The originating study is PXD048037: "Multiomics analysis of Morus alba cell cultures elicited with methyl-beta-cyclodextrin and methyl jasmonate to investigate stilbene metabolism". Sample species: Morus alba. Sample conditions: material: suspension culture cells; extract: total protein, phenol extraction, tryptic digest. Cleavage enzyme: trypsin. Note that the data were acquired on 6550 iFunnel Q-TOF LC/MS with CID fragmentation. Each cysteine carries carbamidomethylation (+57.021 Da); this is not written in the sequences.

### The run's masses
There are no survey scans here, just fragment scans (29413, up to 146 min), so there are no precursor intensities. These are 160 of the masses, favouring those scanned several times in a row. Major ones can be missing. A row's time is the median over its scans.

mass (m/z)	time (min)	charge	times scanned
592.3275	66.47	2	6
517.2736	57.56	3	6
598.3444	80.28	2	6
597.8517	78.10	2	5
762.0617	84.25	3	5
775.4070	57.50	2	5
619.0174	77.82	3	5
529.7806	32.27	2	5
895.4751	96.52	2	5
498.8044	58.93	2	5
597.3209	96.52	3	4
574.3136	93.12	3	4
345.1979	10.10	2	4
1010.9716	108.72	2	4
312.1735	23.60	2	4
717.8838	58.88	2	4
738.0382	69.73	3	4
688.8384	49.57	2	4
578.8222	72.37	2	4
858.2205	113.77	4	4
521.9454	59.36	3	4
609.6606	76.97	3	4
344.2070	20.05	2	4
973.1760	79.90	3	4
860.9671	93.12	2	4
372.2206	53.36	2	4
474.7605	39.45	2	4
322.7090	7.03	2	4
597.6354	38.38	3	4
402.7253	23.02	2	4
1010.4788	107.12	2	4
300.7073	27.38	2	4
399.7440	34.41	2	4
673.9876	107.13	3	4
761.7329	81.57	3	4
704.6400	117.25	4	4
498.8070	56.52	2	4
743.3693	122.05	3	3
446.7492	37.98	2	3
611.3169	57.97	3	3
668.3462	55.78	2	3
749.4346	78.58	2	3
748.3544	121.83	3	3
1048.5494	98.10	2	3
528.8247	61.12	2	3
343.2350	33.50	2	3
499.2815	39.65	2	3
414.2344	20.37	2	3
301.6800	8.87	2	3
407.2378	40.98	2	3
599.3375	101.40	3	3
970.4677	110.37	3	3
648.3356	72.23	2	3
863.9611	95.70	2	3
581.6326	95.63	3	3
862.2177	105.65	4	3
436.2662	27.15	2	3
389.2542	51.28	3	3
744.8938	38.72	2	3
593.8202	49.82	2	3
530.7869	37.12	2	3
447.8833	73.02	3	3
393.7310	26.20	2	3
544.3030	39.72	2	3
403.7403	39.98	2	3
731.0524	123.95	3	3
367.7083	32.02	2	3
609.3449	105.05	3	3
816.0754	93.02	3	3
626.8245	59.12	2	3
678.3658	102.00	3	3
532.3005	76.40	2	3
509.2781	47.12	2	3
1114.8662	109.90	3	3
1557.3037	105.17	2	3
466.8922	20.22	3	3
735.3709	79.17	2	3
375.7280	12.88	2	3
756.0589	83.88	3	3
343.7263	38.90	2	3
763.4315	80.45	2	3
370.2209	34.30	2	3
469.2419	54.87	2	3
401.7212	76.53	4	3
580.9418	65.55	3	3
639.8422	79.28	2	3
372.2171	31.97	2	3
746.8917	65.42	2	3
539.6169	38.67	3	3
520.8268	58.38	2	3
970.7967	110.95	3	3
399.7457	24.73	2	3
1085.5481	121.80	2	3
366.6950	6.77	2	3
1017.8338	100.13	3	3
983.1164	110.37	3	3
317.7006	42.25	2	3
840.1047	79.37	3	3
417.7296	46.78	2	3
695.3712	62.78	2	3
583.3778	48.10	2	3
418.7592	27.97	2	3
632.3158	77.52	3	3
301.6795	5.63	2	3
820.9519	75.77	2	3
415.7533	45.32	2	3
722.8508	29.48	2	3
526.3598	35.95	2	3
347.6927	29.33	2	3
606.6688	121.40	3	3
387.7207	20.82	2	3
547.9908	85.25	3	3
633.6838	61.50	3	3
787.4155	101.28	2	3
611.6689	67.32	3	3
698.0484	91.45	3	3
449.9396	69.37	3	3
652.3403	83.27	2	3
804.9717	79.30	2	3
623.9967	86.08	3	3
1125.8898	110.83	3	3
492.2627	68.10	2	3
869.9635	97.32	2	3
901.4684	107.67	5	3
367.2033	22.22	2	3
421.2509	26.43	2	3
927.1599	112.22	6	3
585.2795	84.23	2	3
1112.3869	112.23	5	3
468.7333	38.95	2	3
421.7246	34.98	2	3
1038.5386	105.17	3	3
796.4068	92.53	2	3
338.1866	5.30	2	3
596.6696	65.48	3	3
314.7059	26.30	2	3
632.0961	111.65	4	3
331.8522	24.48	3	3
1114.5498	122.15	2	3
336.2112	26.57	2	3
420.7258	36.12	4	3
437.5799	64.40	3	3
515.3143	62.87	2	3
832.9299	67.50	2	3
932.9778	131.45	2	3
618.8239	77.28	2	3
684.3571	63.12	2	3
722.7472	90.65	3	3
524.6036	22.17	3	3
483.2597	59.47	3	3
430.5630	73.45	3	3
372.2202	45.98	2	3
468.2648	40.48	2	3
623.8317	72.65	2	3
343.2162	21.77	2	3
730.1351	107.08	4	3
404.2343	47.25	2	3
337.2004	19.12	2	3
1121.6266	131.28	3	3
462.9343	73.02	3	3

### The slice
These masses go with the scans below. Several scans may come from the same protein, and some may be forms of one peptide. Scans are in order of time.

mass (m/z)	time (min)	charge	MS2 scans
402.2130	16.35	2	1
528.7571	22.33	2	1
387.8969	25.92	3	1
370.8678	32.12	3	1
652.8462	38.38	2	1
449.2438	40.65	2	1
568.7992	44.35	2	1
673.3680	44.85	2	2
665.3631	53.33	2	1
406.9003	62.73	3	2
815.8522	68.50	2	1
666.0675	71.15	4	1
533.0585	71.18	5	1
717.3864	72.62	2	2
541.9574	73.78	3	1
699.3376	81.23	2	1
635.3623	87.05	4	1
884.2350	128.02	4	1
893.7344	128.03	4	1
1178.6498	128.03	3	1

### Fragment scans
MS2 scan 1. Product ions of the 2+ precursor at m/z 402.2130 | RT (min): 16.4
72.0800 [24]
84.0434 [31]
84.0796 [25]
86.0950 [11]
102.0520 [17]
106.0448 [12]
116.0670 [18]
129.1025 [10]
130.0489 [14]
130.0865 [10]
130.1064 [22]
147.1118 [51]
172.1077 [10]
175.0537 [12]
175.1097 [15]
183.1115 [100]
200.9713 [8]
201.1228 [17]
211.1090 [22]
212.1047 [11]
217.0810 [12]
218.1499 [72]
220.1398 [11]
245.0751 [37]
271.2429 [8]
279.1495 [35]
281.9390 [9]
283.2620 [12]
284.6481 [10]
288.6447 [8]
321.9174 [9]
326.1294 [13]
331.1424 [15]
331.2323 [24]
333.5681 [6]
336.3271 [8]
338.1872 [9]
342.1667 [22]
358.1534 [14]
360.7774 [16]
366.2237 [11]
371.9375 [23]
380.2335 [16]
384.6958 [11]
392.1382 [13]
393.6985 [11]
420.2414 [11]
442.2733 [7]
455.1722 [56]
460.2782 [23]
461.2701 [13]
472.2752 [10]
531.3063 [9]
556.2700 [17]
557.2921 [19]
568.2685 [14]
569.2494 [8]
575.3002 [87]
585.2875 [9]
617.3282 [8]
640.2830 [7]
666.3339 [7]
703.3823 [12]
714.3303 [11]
Identified fragments: immonium V (72.0800); immonium E-18 (84.0434); immonium K-17 (84.0796); immonium L/I (86.0950); y(1)-18 (129.1025); y(1)-17 (130.0865); y(1) (147.1118); a(2) (201.1228); b(2)-18 (211.1090); int. DE-28 (217.0810); y(2) (218.1499); int. DE (245.0751); y(5)-18(2+) (279.1495); b(3)-18 (326.1294); y(3) (331.2323); p-17(2+) (393.6985); b(4)-18 (455.1722); y(4) (460.2782); y(5)-18 (557.2921); y(5) (575.3002)
Top candidate: EVDELAK (0.99)

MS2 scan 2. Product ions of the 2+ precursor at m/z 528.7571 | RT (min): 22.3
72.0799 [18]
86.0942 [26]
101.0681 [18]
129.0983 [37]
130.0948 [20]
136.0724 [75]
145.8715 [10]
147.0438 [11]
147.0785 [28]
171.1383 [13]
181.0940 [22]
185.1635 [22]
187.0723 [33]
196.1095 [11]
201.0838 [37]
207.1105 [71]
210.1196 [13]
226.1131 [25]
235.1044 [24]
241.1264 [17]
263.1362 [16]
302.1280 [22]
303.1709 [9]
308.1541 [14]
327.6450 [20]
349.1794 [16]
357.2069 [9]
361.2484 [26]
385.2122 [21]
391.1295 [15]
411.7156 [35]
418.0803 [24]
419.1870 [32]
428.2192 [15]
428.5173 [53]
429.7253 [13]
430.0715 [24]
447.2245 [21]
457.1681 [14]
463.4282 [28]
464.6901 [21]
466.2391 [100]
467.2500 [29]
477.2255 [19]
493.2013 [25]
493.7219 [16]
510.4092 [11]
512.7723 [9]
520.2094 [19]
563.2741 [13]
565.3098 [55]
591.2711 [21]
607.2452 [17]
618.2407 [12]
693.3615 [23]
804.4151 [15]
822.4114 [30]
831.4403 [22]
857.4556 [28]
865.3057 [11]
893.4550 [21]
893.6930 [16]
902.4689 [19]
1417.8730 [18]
Identified fragments: immonium V (72.0799); a(2) (207.1105); b(2) (235.1044); y(7)(2+) (411.7156); y(8)(2+) (447.2245); y(4) (466.2391); y(5) (565.3098); b(5) (591.2711); y(6) (693.3615); y(7)-18 (804.4151); y(7) (822.4114); y(8) (893.4550)
Top candidate: YAEQVYAGR (0.99)

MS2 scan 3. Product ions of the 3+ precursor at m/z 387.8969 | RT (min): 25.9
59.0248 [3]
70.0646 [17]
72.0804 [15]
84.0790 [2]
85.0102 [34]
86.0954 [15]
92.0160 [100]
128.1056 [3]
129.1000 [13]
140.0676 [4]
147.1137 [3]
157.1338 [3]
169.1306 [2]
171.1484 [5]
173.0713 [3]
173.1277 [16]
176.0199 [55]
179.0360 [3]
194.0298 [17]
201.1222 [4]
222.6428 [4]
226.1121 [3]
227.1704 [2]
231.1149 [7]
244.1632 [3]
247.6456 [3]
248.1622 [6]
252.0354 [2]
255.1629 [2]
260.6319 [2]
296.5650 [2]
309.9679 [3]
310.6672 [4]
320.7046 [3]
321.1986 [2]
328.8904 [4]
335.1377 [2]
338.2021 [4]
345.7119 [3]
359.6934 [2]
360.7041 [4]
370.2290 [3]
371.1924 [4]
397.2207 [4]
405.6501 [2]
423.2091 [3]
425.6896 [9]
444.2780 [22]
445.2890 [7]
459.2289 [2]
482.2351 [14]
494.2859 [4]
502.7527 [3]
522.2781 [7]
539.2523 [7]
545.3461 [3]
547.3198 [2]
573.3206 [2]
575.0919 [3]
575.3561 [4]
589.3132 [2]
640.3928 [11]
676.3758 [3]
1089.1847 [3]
Identified fragments: immonium P (70.0646); immonium V (72.0804); y(1) (147.1137); y(4)(2+) (222.6428); y(2) (248.1622); y(6)(2+) (320.7046); b(3) (423.2091); y(4) (444.2780); a(4) (494.2859); b(4) (522.2781); y(6) (640.3928)
Top candidate: K[+43.0058]HNVPVPVTK (0.35) / another sequence or form (0.65)

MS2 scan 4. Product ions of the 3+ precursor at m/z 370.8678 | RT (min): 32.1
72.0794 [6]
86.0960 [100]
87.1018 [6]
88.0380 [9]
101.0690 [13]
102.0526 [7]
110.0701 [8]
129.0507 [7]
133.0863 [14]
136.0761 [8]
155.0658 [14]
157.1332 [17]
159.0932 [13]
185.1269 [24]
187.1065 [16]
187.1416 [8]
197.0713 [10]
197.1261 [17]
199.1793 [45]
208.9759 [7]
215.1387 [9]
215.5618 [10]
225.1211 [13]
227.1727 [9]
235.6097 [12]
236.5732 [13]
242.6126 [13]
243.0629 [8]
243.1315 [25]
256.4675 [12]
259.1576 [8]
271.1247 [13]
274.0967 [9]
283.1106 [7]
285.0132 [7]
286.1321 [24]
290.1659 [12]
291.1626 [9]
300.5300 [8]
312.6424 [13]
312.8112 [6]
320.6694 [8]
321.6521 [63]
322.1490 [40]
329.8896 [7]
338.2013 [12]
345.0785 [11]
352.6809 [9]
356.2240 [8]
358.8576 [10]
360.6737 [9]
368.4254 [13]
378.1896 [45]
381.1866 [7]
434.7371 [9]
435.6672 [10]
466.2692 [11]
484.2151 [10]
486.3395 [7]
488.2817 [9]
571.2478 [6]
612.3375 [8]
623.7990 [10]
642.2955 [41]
Identified fragments: immonium L/I (86.0960); immonium D (88.0380); immonium H (110.0701); int. LA-28 (157.1332); int. LA (185.1269); int. LL-28 (199.1793); a(2) (215.1387); b(2)-18 (225.1211); int. LL (227.1727); y(4)(2+) (242.6126); b(2) (243.1315); y(5)(2+) (286.1321); y(6)-18(2+) (312.6424); y(6)(2+) (321.6521); b(3)-18 (338.2013); b(3) (356.2240); y(7)(2+) (378.1896); y(8)(2+) (434.7371); y(5) (571.2478); y(6) (642.2955)
Top candidate: ELLLASGHDR (0.98)

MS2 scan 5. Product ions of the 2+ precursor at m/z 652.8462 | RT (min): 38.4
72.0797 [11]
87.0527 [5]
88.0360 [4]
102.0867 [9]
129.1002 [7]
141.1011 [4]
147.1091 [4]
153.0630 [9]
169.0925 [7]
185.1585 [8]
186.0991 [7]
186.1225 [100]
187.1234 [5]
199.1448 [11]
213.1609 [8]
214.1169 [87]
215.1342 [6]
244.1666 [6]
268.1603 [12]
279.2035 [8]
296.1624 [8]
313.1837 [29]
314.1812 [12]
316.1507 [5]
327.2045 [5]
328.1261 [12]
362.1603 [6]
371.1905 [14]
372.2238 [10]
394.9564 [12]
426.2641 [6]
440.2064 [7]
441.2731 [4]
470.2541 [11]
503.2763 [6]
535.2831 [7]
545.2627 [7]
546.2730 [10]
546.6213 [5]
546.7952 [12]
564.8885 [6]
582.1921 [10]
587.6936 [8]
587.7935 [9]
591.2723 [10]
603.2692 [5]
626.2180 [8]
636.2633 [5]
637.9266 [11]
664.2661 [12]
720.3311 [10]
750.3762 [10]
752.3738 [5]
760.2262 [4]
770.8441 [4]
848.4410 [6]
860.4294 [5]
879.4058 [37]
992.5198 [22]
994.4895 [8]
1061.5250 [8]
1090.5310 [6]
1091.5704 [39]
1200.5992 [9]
Identified fragments: immonium V (72.0797); y(1)-18 (129.1002); y(1) (147.1091); a(2) (186.1225); a(2) 13C (187.1234); int. VV (199.1448); b(2) (214.1169); y(2) (244.1666); b(3)-17 (296.1624); b(3) (313.1837); int. IEQ (371.1905); y(4) (372.2238); b(4) (426.2641); y(8)(2+) (440.2064); y(5) (535.2831); y(7) (750.3762); y(8) (879.4058); y(9) (992.5198); b(10) (1061.5250); y(10) (1091.5704)
Top candidate: NVVIEQSYGAPK (0.99)

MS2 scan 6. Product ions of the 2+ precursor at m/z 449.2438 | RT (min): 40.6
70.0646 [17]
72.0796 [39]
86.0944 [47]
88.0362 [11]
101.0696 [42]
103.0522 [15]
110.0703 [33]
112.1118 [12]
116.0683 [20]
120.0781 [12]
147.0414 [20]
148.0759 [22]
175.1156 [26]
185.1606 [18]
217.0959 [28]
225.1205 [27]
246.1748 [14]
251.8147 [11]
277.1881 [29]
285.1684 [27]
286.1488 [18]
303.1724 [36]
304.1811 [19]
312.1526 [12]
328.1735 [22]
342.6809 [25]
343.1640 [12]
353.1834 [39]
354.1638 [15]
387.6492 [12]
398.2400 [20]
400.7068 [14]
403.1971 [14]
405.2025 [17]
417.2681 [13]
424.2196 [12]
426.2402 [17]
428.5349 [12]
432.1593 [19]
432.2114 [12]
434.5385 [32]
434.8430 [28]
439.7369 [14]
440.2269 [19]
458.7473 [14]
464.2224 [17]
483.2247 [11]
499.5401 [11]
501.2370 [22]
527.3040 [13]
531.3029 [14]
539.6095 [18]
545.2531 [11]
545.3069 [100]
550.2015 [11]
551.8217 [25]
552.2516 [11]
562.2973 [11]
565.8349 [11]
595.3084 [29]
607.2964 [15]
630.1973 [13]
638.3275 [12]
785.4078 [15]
Identified fragments: no assignments
Top candidate: no reliable match

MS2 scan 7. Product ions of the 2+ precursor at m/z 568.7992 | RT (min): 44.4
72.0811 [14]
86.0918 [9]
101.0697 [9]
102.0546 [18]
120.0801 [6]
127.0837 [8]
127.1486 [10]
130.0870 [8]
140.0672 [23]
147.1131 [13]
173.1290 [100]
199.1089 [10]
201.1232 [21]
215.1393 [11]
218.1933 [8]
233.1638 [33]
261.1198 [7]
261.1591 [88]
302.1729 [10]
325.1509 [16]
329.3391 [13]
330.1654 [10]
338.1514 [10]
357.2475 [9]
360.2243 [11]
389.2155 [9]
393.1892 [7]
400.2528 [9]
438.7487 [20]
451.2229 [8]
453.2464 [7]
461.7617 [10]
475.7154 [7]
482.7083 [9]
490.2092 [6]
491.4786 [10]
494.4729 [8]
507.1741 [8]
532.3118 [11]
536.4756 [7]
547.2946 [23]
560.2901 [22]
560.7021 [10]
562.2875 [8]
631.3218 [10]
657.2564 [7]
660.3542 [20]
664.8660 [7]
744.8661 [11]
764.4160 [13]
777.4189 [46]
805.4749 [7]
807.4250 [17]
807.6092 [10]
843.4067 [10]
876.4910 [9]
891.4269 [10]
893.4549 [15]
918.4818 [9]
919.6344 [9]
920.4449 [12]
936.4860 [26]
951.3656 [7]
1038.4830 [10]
Identified fragments: immonium V (72.0811); immonium Q (101.0697); immonium E (102.0546); immonium F (120.0801); y(1)-17 (130.0870); y(1) (147.1131); a(2) (173.1290); b(2) (201.1232); a(3) (302.1729); b(3) (330.1654); y(3)-17 (400.2528); y(4) (532.3118); p-17(2+) (560.2901); y(6) (807.4250); b(7) (891.4269); y(7)-18 (918.4818); y(7) (936.4860)
Top candidate: SIEFQDK[+43.0058]VK (0.90)

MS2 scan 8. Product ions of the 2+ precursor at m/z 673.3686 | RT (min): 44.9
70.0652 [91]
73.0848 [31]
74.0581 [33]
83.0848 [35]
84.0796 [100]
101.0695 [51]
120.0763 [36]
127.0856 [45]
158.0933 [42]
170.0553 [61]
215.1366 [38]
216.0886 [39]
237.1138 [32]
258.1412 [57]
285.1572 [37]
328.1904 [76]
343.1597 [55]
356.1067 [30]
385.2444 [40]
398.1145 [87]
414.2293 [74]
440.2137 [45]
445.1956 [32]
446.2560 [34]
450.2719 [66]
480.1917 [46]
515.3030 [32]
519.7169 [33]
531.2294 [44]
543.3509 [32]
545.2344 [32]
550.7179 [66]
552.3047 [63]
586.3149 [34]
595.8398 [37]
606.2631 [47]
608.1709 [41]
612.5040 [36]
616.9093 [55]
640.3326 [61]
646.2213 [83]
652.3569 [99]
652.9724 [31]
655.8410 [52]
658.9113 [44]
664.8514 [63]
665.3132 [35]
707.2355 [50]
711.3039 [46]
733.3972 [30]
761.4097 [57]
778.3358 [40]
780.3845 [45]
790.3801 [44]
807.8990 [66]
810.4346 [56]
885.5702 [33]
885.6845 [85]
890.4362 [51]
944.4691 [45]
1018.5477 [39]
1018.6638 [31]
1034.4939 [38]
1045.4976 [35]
Identified fragments: no assignments
Top candidate: unassigned

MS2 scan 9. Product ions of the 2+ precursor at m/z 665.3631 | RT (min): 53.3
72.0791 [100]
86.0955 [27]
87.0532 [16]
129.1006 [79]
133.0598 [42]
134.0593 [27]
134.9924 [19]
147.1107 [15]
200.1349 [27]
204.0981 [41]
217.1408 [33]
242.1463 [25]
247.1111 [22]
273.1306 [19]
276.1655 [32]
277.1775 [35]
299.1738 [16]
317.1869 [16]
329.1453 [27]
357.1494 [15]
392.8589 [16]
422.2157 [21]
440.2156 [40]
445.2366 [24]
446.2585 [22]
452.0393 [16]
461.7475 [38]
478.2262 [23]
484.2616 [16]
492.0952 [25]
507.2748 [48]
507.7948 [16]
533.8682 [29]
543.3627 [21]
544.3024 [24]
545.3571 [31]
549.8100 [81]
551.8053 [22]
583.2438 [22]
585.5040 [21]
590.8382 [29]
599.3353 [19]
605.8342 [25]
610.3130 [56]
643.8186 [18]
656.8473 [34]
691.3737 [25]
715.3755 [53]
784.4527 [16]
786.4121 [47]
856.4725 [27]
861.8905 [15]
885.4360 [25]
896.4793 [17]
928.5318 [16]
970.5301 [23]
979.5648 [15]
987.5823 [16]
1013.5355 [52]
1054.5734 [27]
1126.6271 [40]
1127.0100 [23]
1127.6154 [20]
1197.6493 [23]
Identified fragments: immonium V (72.0791); immonium L/I (86.0955); y(1) (133.0598); y(2) (204.0981); b(2) (276.1655); y(3) (317.1869); int. PENV (440.2156); y(4) (445.2366); b(4)-18 (484.2616); b(9)(2+) (507.2748); y(5) (544.3024); b(11)(2+) (599.3353); p-17(2+) (656.8473); b(6) (715.3755); b(7) (786.4121); b(9) (1013.5355); y(10) (1054.5734); b(10) (1126.6271); b(11) (1197.6493)
Top candidate: FKPENVAVQIAN (0.99)

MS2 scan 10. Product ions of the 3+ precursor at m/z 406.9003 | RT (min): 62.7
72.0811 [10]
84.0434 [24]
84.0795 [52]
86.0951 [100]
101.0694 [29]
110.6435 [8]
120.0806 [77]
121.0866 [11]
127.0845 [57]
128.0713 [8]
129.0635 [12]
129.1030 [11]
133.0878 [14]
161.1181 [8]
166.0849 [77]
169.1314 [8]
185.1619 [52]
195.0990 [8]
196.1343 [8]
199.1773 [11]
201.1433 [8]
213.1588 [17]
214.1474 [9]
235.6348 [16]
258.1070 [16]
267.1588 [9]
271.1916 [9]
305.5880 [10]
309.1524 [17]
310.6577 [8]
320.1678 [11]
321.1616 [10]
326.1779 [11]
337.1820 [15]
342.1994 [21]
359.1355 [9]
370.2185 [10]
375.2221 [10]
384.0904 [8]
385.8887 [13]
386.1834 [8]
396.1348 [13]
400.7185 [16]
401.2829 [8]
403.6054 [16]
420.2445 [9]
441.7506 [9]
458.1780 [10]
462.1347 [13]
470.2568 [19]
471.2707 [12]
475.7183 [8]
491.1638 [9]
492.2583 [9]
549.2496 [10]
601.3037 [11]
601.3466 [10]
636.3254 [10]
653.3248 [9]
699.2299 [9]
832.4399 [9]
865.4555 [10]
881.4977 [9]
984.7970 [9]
Identified fragments: no assignments
Top candidate: not identified

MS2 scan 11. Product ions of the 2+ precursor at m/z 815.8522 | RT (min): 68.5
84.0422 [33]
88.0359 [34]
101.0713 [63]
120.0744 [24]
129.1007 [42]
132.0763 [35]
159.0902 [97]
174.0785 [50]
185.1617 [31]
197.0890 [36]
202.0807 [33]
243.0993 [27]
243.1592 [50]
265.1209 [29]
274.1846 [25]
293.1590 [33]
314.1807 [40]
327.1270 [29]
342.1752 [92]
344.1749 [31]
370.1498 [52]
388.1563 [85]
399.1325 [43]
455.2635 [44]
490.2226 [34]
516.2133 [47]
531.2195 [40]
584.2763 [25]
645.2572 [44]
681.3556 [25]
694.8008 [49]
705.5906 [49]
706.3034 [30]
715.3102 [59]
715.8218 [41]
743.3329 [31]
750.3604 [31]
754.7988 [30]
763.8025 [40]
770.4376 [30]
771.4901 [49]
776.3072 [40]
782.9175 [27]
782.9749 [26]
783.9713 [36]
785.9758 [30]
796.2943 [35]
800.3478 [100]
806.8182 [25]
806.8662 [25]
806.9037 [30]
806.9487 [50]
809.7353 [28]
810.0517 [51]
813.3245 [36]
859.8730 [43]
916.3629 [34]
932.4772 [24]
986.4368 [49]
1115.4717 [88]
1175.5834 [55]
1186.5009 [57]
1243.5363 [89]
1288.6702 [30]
Identified fragments: y(1)-18 (129.1007); immonium W (159.0902); b(2) (202.0807); b(3)-18 (370.1498); b(3) (388.1563); b(5) (516.2133); b(6) (645.2572); y(12)-18(2+) (706.3034); y(12)(2+) (715.3102); y(6) (743.3329); y(7) (800.3478); b(7)-18 (813.3245); y(8) (986.4368); y(9) (1115.4717); y(10) (1186.5009); y(11) (1243.5363)
Top candidate: NSWGAEWGDNGYFK (0.99)

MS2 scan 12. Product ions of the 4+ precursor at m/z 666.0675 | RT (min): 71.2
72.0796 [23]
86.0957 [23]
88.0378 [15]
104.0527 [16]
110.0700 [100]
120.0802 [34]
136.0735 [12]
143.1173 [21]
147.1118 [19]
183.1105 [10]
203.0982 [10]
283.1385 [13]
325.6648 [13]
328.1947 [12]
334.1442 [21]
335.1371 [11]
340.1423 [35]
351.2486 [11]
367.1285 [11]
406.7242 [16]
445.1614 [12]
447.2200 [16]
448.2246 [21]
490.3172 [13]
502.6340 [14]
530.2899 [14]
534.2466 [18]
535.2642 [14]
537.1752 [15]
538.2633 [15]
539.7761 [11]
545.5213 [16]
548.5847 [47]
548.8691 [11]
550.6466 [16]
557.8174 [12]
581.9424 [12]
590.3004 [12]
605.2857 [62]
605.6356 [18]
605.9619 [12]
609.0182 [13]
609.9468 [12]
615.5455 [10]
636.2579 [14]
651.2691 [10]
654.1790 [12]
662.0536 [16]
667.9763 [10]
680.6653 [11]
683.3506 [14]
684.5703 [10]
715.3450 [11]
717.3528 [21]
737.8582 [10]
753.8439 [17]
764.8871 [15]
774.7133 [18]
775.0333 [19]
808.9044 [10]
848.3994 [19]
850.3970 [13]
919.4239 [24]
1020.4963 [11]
Identified fragments: no assignments
Top candidate: no confident match

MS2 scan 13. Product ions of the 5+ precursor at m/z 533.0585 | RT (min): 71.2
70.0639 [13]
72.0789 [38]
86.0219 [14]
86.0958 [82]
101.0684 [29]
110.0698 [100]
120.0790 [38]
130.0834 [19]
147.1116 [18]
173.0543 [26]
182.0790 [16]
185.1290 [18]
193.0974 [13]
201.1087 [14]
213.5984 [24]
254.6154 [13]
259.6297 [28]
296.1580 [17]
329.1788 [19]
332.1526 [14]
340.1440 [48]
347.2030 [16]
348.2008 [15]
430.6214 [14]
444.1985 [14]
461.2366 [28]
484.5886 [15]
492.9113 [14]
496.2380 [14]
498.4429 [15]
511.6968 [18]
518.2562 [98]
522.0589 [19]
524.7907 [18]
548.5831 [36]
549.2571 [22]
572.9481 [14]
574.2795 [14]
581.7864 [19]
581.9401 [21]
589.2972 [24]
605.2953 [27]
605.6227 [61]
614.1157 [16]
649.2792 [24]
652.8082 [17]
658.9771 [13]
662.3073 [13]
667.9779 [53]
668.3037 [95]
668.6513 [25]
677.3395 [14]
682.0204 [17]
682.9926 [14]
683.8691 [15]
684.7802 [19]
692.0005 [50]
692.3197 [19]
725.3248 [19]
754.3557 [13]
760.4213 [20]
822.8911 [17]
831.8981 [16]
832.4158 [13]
Identified fragments: no assignments
Top candidate: no confident match

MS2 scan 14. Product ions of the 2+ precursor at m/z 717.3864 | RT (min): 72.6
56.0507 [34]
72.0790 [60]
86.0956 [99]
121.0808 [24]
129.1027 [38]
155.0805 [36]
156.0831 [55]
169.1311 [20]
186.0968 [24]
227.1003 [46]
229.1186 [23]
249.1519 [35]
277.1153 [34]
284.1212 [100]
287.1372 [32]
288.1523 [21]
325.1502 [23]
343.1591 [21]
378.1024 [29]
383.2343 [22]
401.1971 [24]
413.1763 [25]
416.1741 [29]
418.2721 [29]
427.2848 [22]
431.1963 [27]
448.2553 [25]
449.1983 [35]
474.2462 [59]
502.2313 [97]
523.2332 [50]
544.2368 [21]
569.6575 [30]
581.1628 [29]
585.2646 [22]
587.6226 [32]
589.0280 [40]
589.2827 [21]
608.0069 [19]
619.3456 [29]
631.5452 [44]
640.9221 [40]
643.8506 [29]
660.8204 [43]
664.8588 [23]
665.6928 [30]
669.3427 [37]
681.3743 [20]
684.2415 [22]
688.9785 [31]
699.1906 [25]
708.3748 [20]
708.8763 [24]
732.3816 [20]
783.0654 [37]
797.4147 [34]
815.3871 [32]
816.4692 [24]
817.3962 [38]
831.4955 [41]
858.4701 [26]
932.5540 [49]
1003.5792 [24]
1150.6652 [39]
Identified fragments: immonium V (72.0790); immonium L/I (86.0956); y(1)-18 (129.1027); b(2) (155.0805); b(3) (284.1212); b(4)-18 (413.1763); y(4) (418.2721); b(4) (431.1963); b(5) (502.2313); b(6)-18 (585.2646); y(6) (619.3456); p-18(2+) (708.3748); p-17(2+) (708.8763); b(8)-18 (797.4147); y(8) (831.4955); y(9) (932.5540); y(10) (1003.5792); y(11) (1150.6652)
Top candidate: GPEFATIVNSVTAK (0.99)

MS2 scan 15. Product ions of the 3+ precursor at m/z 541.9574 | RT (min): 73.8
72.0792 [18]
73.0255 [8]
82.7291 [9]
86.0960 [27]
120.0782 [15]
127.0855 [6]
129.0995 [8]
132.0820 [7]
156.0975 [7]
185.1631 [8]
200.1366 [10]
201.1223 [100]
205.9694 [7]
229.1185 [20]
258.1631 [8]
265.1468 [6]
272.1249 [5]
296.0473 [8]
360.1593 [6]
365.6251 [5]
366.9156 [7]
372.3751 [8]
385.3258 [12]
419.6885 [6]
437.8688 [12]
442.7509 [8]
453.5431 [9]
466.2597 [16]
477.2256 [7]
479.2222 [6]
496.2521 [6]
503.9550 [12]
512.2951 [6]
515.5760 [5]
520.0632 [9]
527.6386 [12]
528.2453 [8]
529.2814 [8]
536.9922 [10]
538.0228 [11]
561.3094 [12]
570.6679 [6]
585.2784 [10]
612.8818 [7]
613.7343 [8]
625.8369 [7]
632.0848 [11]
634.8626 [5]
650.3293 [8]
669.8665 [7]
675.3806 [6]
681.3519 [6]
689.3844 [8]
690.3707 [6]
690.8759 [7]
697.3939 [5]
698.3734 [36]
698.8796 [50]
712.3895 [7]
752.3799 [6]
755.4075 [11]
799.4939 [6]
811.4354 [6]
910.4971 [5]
Identified fragments: immonium V (72.0792); immonium L/I (86.0960); a(2) (201.1223); b(2) (229.1185); y(4) (528.2453); y(5) (585.2784); y(10)-17(2+) (625.8369); y(11)(2+) (669.8665); y(12)-18(2+) (689.3844); y(12)(2+) (698.3734); y(12)(2+) 13C (698.8796); y(7) (811.4354); y(8) (910.4971)
Top candidate: DIGAK[+43.0058]WVILGHSER (0.40) / another sequence or form (0.60)

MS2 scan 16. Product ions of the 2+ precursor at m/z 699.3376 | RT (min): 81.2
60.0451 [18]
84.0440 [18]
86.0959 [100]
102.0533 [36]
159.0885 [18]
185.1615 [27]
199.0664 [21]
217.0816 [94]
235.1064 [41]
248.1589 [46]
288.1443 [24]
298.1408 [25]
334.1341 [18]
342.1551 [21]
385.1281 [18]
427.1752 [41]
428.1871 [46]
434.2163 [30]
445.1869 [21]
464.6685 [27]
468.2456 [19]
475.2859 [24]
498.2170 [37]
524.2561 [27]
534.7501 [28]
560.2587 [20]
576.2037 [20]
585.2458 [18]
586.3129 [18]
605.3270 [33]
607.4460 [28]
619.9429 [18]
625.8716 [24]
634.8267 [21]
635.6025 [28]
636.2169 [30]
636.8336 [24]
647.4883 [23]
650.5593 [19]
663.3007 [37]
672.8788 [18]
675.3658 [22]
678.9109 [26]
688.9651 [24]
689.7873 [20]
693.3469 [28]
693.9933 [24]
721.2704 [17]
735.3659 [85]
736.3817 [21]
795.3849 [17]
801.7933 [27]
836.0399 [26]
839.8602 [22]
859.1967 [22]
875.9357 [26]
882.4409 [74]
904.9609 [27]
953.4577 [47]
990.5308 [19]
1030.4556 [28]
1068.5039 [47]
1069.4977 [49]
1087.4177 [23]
Identified fragments: immonium S (60.0451); immonium E-18 (84.0440); immonium L/I (86.0959); a(1) (102.0533); b(2) (217.0816); y(2) (248.1589); b(4)-18 (427.1752); b(4) (445.1869); y(8)-18(2+) (468.2456); y(4) (475.2859); b(5)-18 (498.2170); y(9)(2+) (534.7501); y(5)-18 (586.3129); b(6) (663.3007); y(6) (735.3659); y(7) (882.4409); y(8) (953.4577); y(9) (1068.5039)
Top candidate: ESLDAFMENITK (0.99)

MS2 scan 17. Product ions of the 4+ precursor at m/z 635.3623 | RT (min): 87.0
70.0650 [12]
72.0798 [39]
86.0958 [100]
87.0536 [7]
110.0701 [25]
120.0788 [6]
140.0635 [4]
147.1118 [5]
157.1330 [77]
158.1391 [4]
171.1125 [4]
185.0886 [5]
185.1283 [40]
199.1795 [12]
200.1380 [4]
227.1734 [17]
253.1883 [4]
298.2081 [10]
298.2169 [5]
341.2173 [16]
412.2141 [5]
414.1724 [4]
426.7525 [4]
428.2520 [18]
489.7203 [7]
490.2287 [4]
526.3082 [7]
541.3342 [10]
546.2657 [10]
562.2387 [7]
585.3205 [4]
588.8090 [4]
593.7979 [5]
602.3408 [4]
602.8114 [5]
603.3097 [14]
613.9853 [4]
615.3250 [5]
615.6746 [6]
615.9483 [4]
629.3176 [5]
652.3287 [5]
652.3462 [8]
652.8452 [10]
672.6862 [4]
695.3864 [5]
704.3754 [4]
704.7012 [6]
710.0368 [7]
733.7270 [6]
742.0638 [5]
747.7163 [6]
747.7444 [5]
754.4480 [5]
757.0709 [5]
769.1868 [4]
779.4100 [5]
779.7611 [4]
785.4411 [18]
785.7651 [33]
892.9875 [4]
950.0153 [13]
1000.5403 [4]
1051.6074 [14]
Identified fragments: immonium P (70.0650); immonium V (72.0798); immonium L/I (86.0958); immonium H (110.0701); y(1) (147.1118); y(3)(2+) (171.1125); y(3) (341.2173); y(4) (428.2520); y(10)(2+) (526.3082); y(5) (541.3342); y(19)(3+) (704.7012); y(7) (754.4480); b(16)(2+) (892.9875); b(17)(2+) (950.0153); y(10) (1051.6074)
Top candidate: SILIISGHWE[+14.0157]THVPTVNVISPPK (0.30) / another sequence or form (0.70)

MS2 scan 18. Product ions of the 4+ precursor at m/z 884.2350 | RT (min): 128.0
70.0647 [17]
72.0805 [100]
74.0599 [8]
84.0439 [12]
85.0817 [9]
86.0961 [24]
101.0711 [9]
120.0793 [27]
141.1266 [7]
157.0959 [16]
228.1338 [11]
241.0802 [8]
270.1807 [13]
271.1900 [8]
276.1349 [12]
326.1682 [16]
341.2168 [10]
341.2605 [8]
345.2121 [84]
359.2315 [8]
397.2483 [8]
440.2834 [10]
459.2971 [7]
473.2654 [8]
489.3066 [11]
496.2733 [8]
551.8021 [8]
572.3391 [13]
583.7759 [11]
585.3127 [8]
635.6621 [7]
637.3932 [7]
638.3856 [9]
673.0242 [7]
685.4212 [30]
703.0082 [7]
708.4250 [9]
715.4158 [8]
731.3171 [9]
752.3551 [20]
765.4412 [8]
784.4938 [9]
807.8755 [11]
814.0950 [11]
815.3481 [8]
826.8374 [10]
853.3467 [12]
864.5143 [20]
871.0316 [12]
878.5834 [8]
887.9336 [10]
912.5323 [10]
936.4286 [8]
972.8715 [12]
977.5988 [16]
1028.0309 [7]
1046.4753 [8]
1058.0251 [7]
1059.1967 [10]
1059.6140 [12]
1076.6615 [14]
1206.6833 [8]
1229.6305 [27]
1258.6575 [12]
Identified fragments: immonium P (70.0647); immonium V (72.0805); y(1)(2+) (74.0599); immonium Q-17 (84.0439); immonium L/I (86.0961); immonium Q (101.0711); immonium F (120.0793); b(2) (157.0959); int. QV (228.1338); b(3) (270.1807); int. FQ (276.1349); int. PID (326.1682); int. QVL (341.2168); y(3) (345.2121); b(5) (440.2834); y(5) (572.3391); int. PIDVIV (637.3932); y(6) (685.4212); b(8) (765.4412); y(7) (784.4938); b(9) (864.5143); b(10) (977.5988); y(9) (1059.6140); b(11) (1076.6615); y(10) (1206.6833); y(23)(2+) (1229.6305)
Top candidate: VGLVAPIDVIVPPGNTGLDPSQTSFFQVLNIPTK (0.90)

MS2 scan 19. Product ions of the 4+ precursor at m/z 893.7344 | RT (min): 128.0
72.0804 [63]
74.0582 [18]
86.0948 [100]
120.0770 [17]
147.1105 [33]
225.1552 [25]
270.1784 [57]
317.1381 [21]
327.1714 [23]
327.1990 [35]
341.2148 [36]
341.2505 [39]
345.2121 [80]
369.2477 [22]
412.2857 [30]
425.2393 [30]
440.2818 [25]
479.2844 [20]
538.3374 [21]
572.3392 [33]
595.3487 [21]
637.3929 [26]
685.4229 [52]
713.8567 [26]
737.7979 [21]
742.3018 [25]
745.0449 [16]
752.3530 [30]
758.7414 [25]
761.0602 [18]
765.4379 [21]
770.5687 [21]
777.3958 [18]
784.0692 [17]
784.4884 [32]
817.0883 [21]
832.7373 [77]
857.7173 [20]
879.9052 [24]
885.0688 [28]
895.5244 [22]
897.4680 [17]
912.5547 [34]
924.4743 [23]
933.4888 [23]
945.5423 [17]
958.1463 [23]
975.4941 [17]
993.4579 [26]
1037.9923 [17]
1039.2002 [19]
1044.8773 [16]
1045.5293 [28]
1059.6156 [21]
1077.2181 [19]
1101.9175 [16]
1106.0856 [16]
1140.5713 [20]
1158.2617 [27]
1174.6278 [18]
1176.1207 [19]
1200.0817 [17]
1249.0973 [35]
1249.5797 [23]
Identified fragments: immonium V (72.0804); immonium L/I (86.0948); y(1) (147.1105); b(3) (270.1784); y(3)-18 (327.1990); int. QVL (341.2148); a(4) (341.2505); y(3) (345.2121); b(4) (369.2477); int. PIDV (425.2393); b(5) (440.2818); y(5) (572.3392); int. PIDVIV (637.3929); y(6) (685.4229); b(8) (765.4379); y(7) (784.4884); y(8)-17 (895.5244); y(8) (912.5547); y(9) (1059.6156); y(22)(2+) (1200.0817)
Top candidate: VGLVAPIDVIVPPGNTGLDPSQTSFFQVLNIPTK + a potassium ion in place of a proton (+37.956 Da) (site open) (0.40) / another sequence or form (0.60)

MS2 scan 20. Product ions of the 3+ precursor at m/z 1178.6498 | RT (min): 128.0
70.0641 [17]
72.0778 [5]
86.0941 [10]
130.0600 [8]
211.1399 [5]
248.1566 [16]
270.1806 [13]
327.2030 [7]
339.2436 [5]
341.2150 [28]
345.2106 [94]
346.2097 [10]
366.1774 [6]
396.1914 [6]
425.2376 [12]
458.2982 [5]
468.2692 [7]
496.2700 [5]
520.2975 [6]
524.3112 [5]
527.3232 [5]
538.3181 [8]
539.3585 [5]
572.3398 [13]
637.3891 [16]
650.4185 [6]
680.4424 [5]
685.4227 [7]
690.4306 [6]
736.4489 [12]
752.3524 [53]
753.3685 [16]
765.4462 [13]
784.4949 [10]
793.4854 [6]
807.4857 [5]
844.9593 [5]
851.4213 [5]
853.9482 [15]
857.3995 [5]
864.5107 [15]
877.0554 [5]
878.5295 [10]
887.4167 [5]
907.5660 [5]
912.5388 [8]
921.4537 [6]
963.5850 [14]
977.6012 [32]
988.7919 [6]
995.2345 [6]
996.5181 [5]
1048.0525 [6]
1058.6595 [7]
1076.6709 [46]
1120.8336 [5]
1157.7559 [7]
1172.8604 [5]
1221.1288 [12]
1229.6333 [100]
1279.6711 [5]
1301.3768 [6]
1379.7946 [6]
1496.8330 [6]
Same neutral mass as scan 18, at another charge and at about the same time. The peaks in common include scan 18's b(9), b(10), b(11), y(3), y(5), y(6), y(7) and y(23)(2+).
Identified fragments: immonium P (70.0641); immonium L/I (86.0941); y(2) (248.1566); b(3) (270.1806); y(3)-18 (327.2030); int. QVL (341.2150); y(3) (345.2106); int. PPGN (366.1774); int. PIDV (425.2376); y(4) (458.2982); int. PIDVI (538.3181); y(5) (572.3398); int. PIDVIV (637.3891); b(7) (650.4185); y(6) (685.4227); b(8) (765.4462); y(7) (784.4949); y(15)-18(2+) (844.9593); y(15)(2+) (853.9482); b(9) (864.5107); y(8) (912.5388); b(10) (977.6012); y(18)(2+) (996.5181); b(11)-18 (1058.6595); b(11) (1076.6709); y(23)-17(2+) (1221.1288); y(23)(2+) (1229.6333)
Top candidate: VGLVAPIDVIVPPGNTGLDPSQTSFFQVLNIPTK (0.90)

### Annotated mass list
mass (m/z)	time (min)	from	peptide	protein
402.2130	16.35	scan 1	EVDELAK	CCT-beta (W9S424)
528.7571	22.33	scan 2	YAEQVYAGR	argininosuccinate synthase (W9S1K2)
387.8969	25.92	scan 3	K[+43.0058]HNVPVPVTK (only a guess)	argininosuccinate synthase (W9S1K2), if the peptide is right
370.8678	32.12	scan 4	ELLLASGHDR	4,5-DOPA dioxygenase extradiol-like protein (W9QMN9)
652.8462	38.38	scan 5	NVVIEQSYGAPK	Chaperonin CPN60-2 (W9RE69)
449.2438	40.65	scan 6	unassigned	-
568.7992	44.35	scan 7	SIEFQDK[+43.0058]VK	Chaperonin CPN60-2 (W9RE69)
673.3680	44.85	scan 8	unassigned	-
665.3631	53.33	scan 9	FKPENVAVQIAN	Thiol protease aleurain-like protein (W9QSG4)
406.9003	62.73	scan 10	unassigned	-
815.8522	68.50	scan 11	NSWGAEWGDNGYFK	Thiol protease aleurain-like protein (W9QSG4)
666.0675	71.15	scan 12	unassigned	-
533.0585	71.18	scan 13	unassigned	-
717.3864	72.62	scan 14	GPEFATIVNSVTAK	Triosephosphate isomerase (W9R6S4)
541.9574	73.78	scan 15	DIGAK[+43.0058]WVILGHSER (only a guess)	Triosephosphate isomerase (W9R6S4), if the peptide is right
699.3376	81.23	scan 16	ESLDAFMENITK	argininosuccinate synthase (W9S1K2)
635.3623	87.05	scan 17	SILIISGHWE[+14.0157]THVPTVNVISPPK (only a guess)	4,5-DOPA dioxygenase extradiol-like protein (W9QMN9), if the peptide is right
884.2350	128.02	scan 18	VGLVAPIDVIVPPGNTGLDPSQTSFFQVLNIPTK	60S acidic ribosomal protein P0 (W9R644)
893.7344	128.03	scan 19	VGLVAPIDVIVPPGNTGLDPSQTSFFQVLNIPTK plus a potassium ion in place of a proton (+37.956 Da), site not determined (only a guess)	60S acidic ribosomal protein P0 (W9R644), if the peptide is right
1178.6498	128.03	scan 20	VGLVAPIDVIVPPGNTGLDPSQTSFFQVLNIPTK	60S acidic ribosomal protein P0 (W9R644)

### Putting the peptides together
- Scans 2 and 16: 2 peptides of argininosuccinate synthase (L484_002180, W9S1K2, Morus notabilis). These scans cover residues 319-327 and 334-345 of its 925 residues. Scan 3 may belong here too.
- Scans 5 and 7: 2 peptides of Chaperonin CPN60-2 (L484_026878, W9RE69, Morus notabilis). These scans cover residues 68-79 and 90-98 of its 378 residues.
- Scans 9 and 11: 2 peptides of Thiol protease aleurain-like protein (L484_027393, W9QSG4, Morus notabilis). These scans cover residues 239-250 and 324-337 of its 358 residues.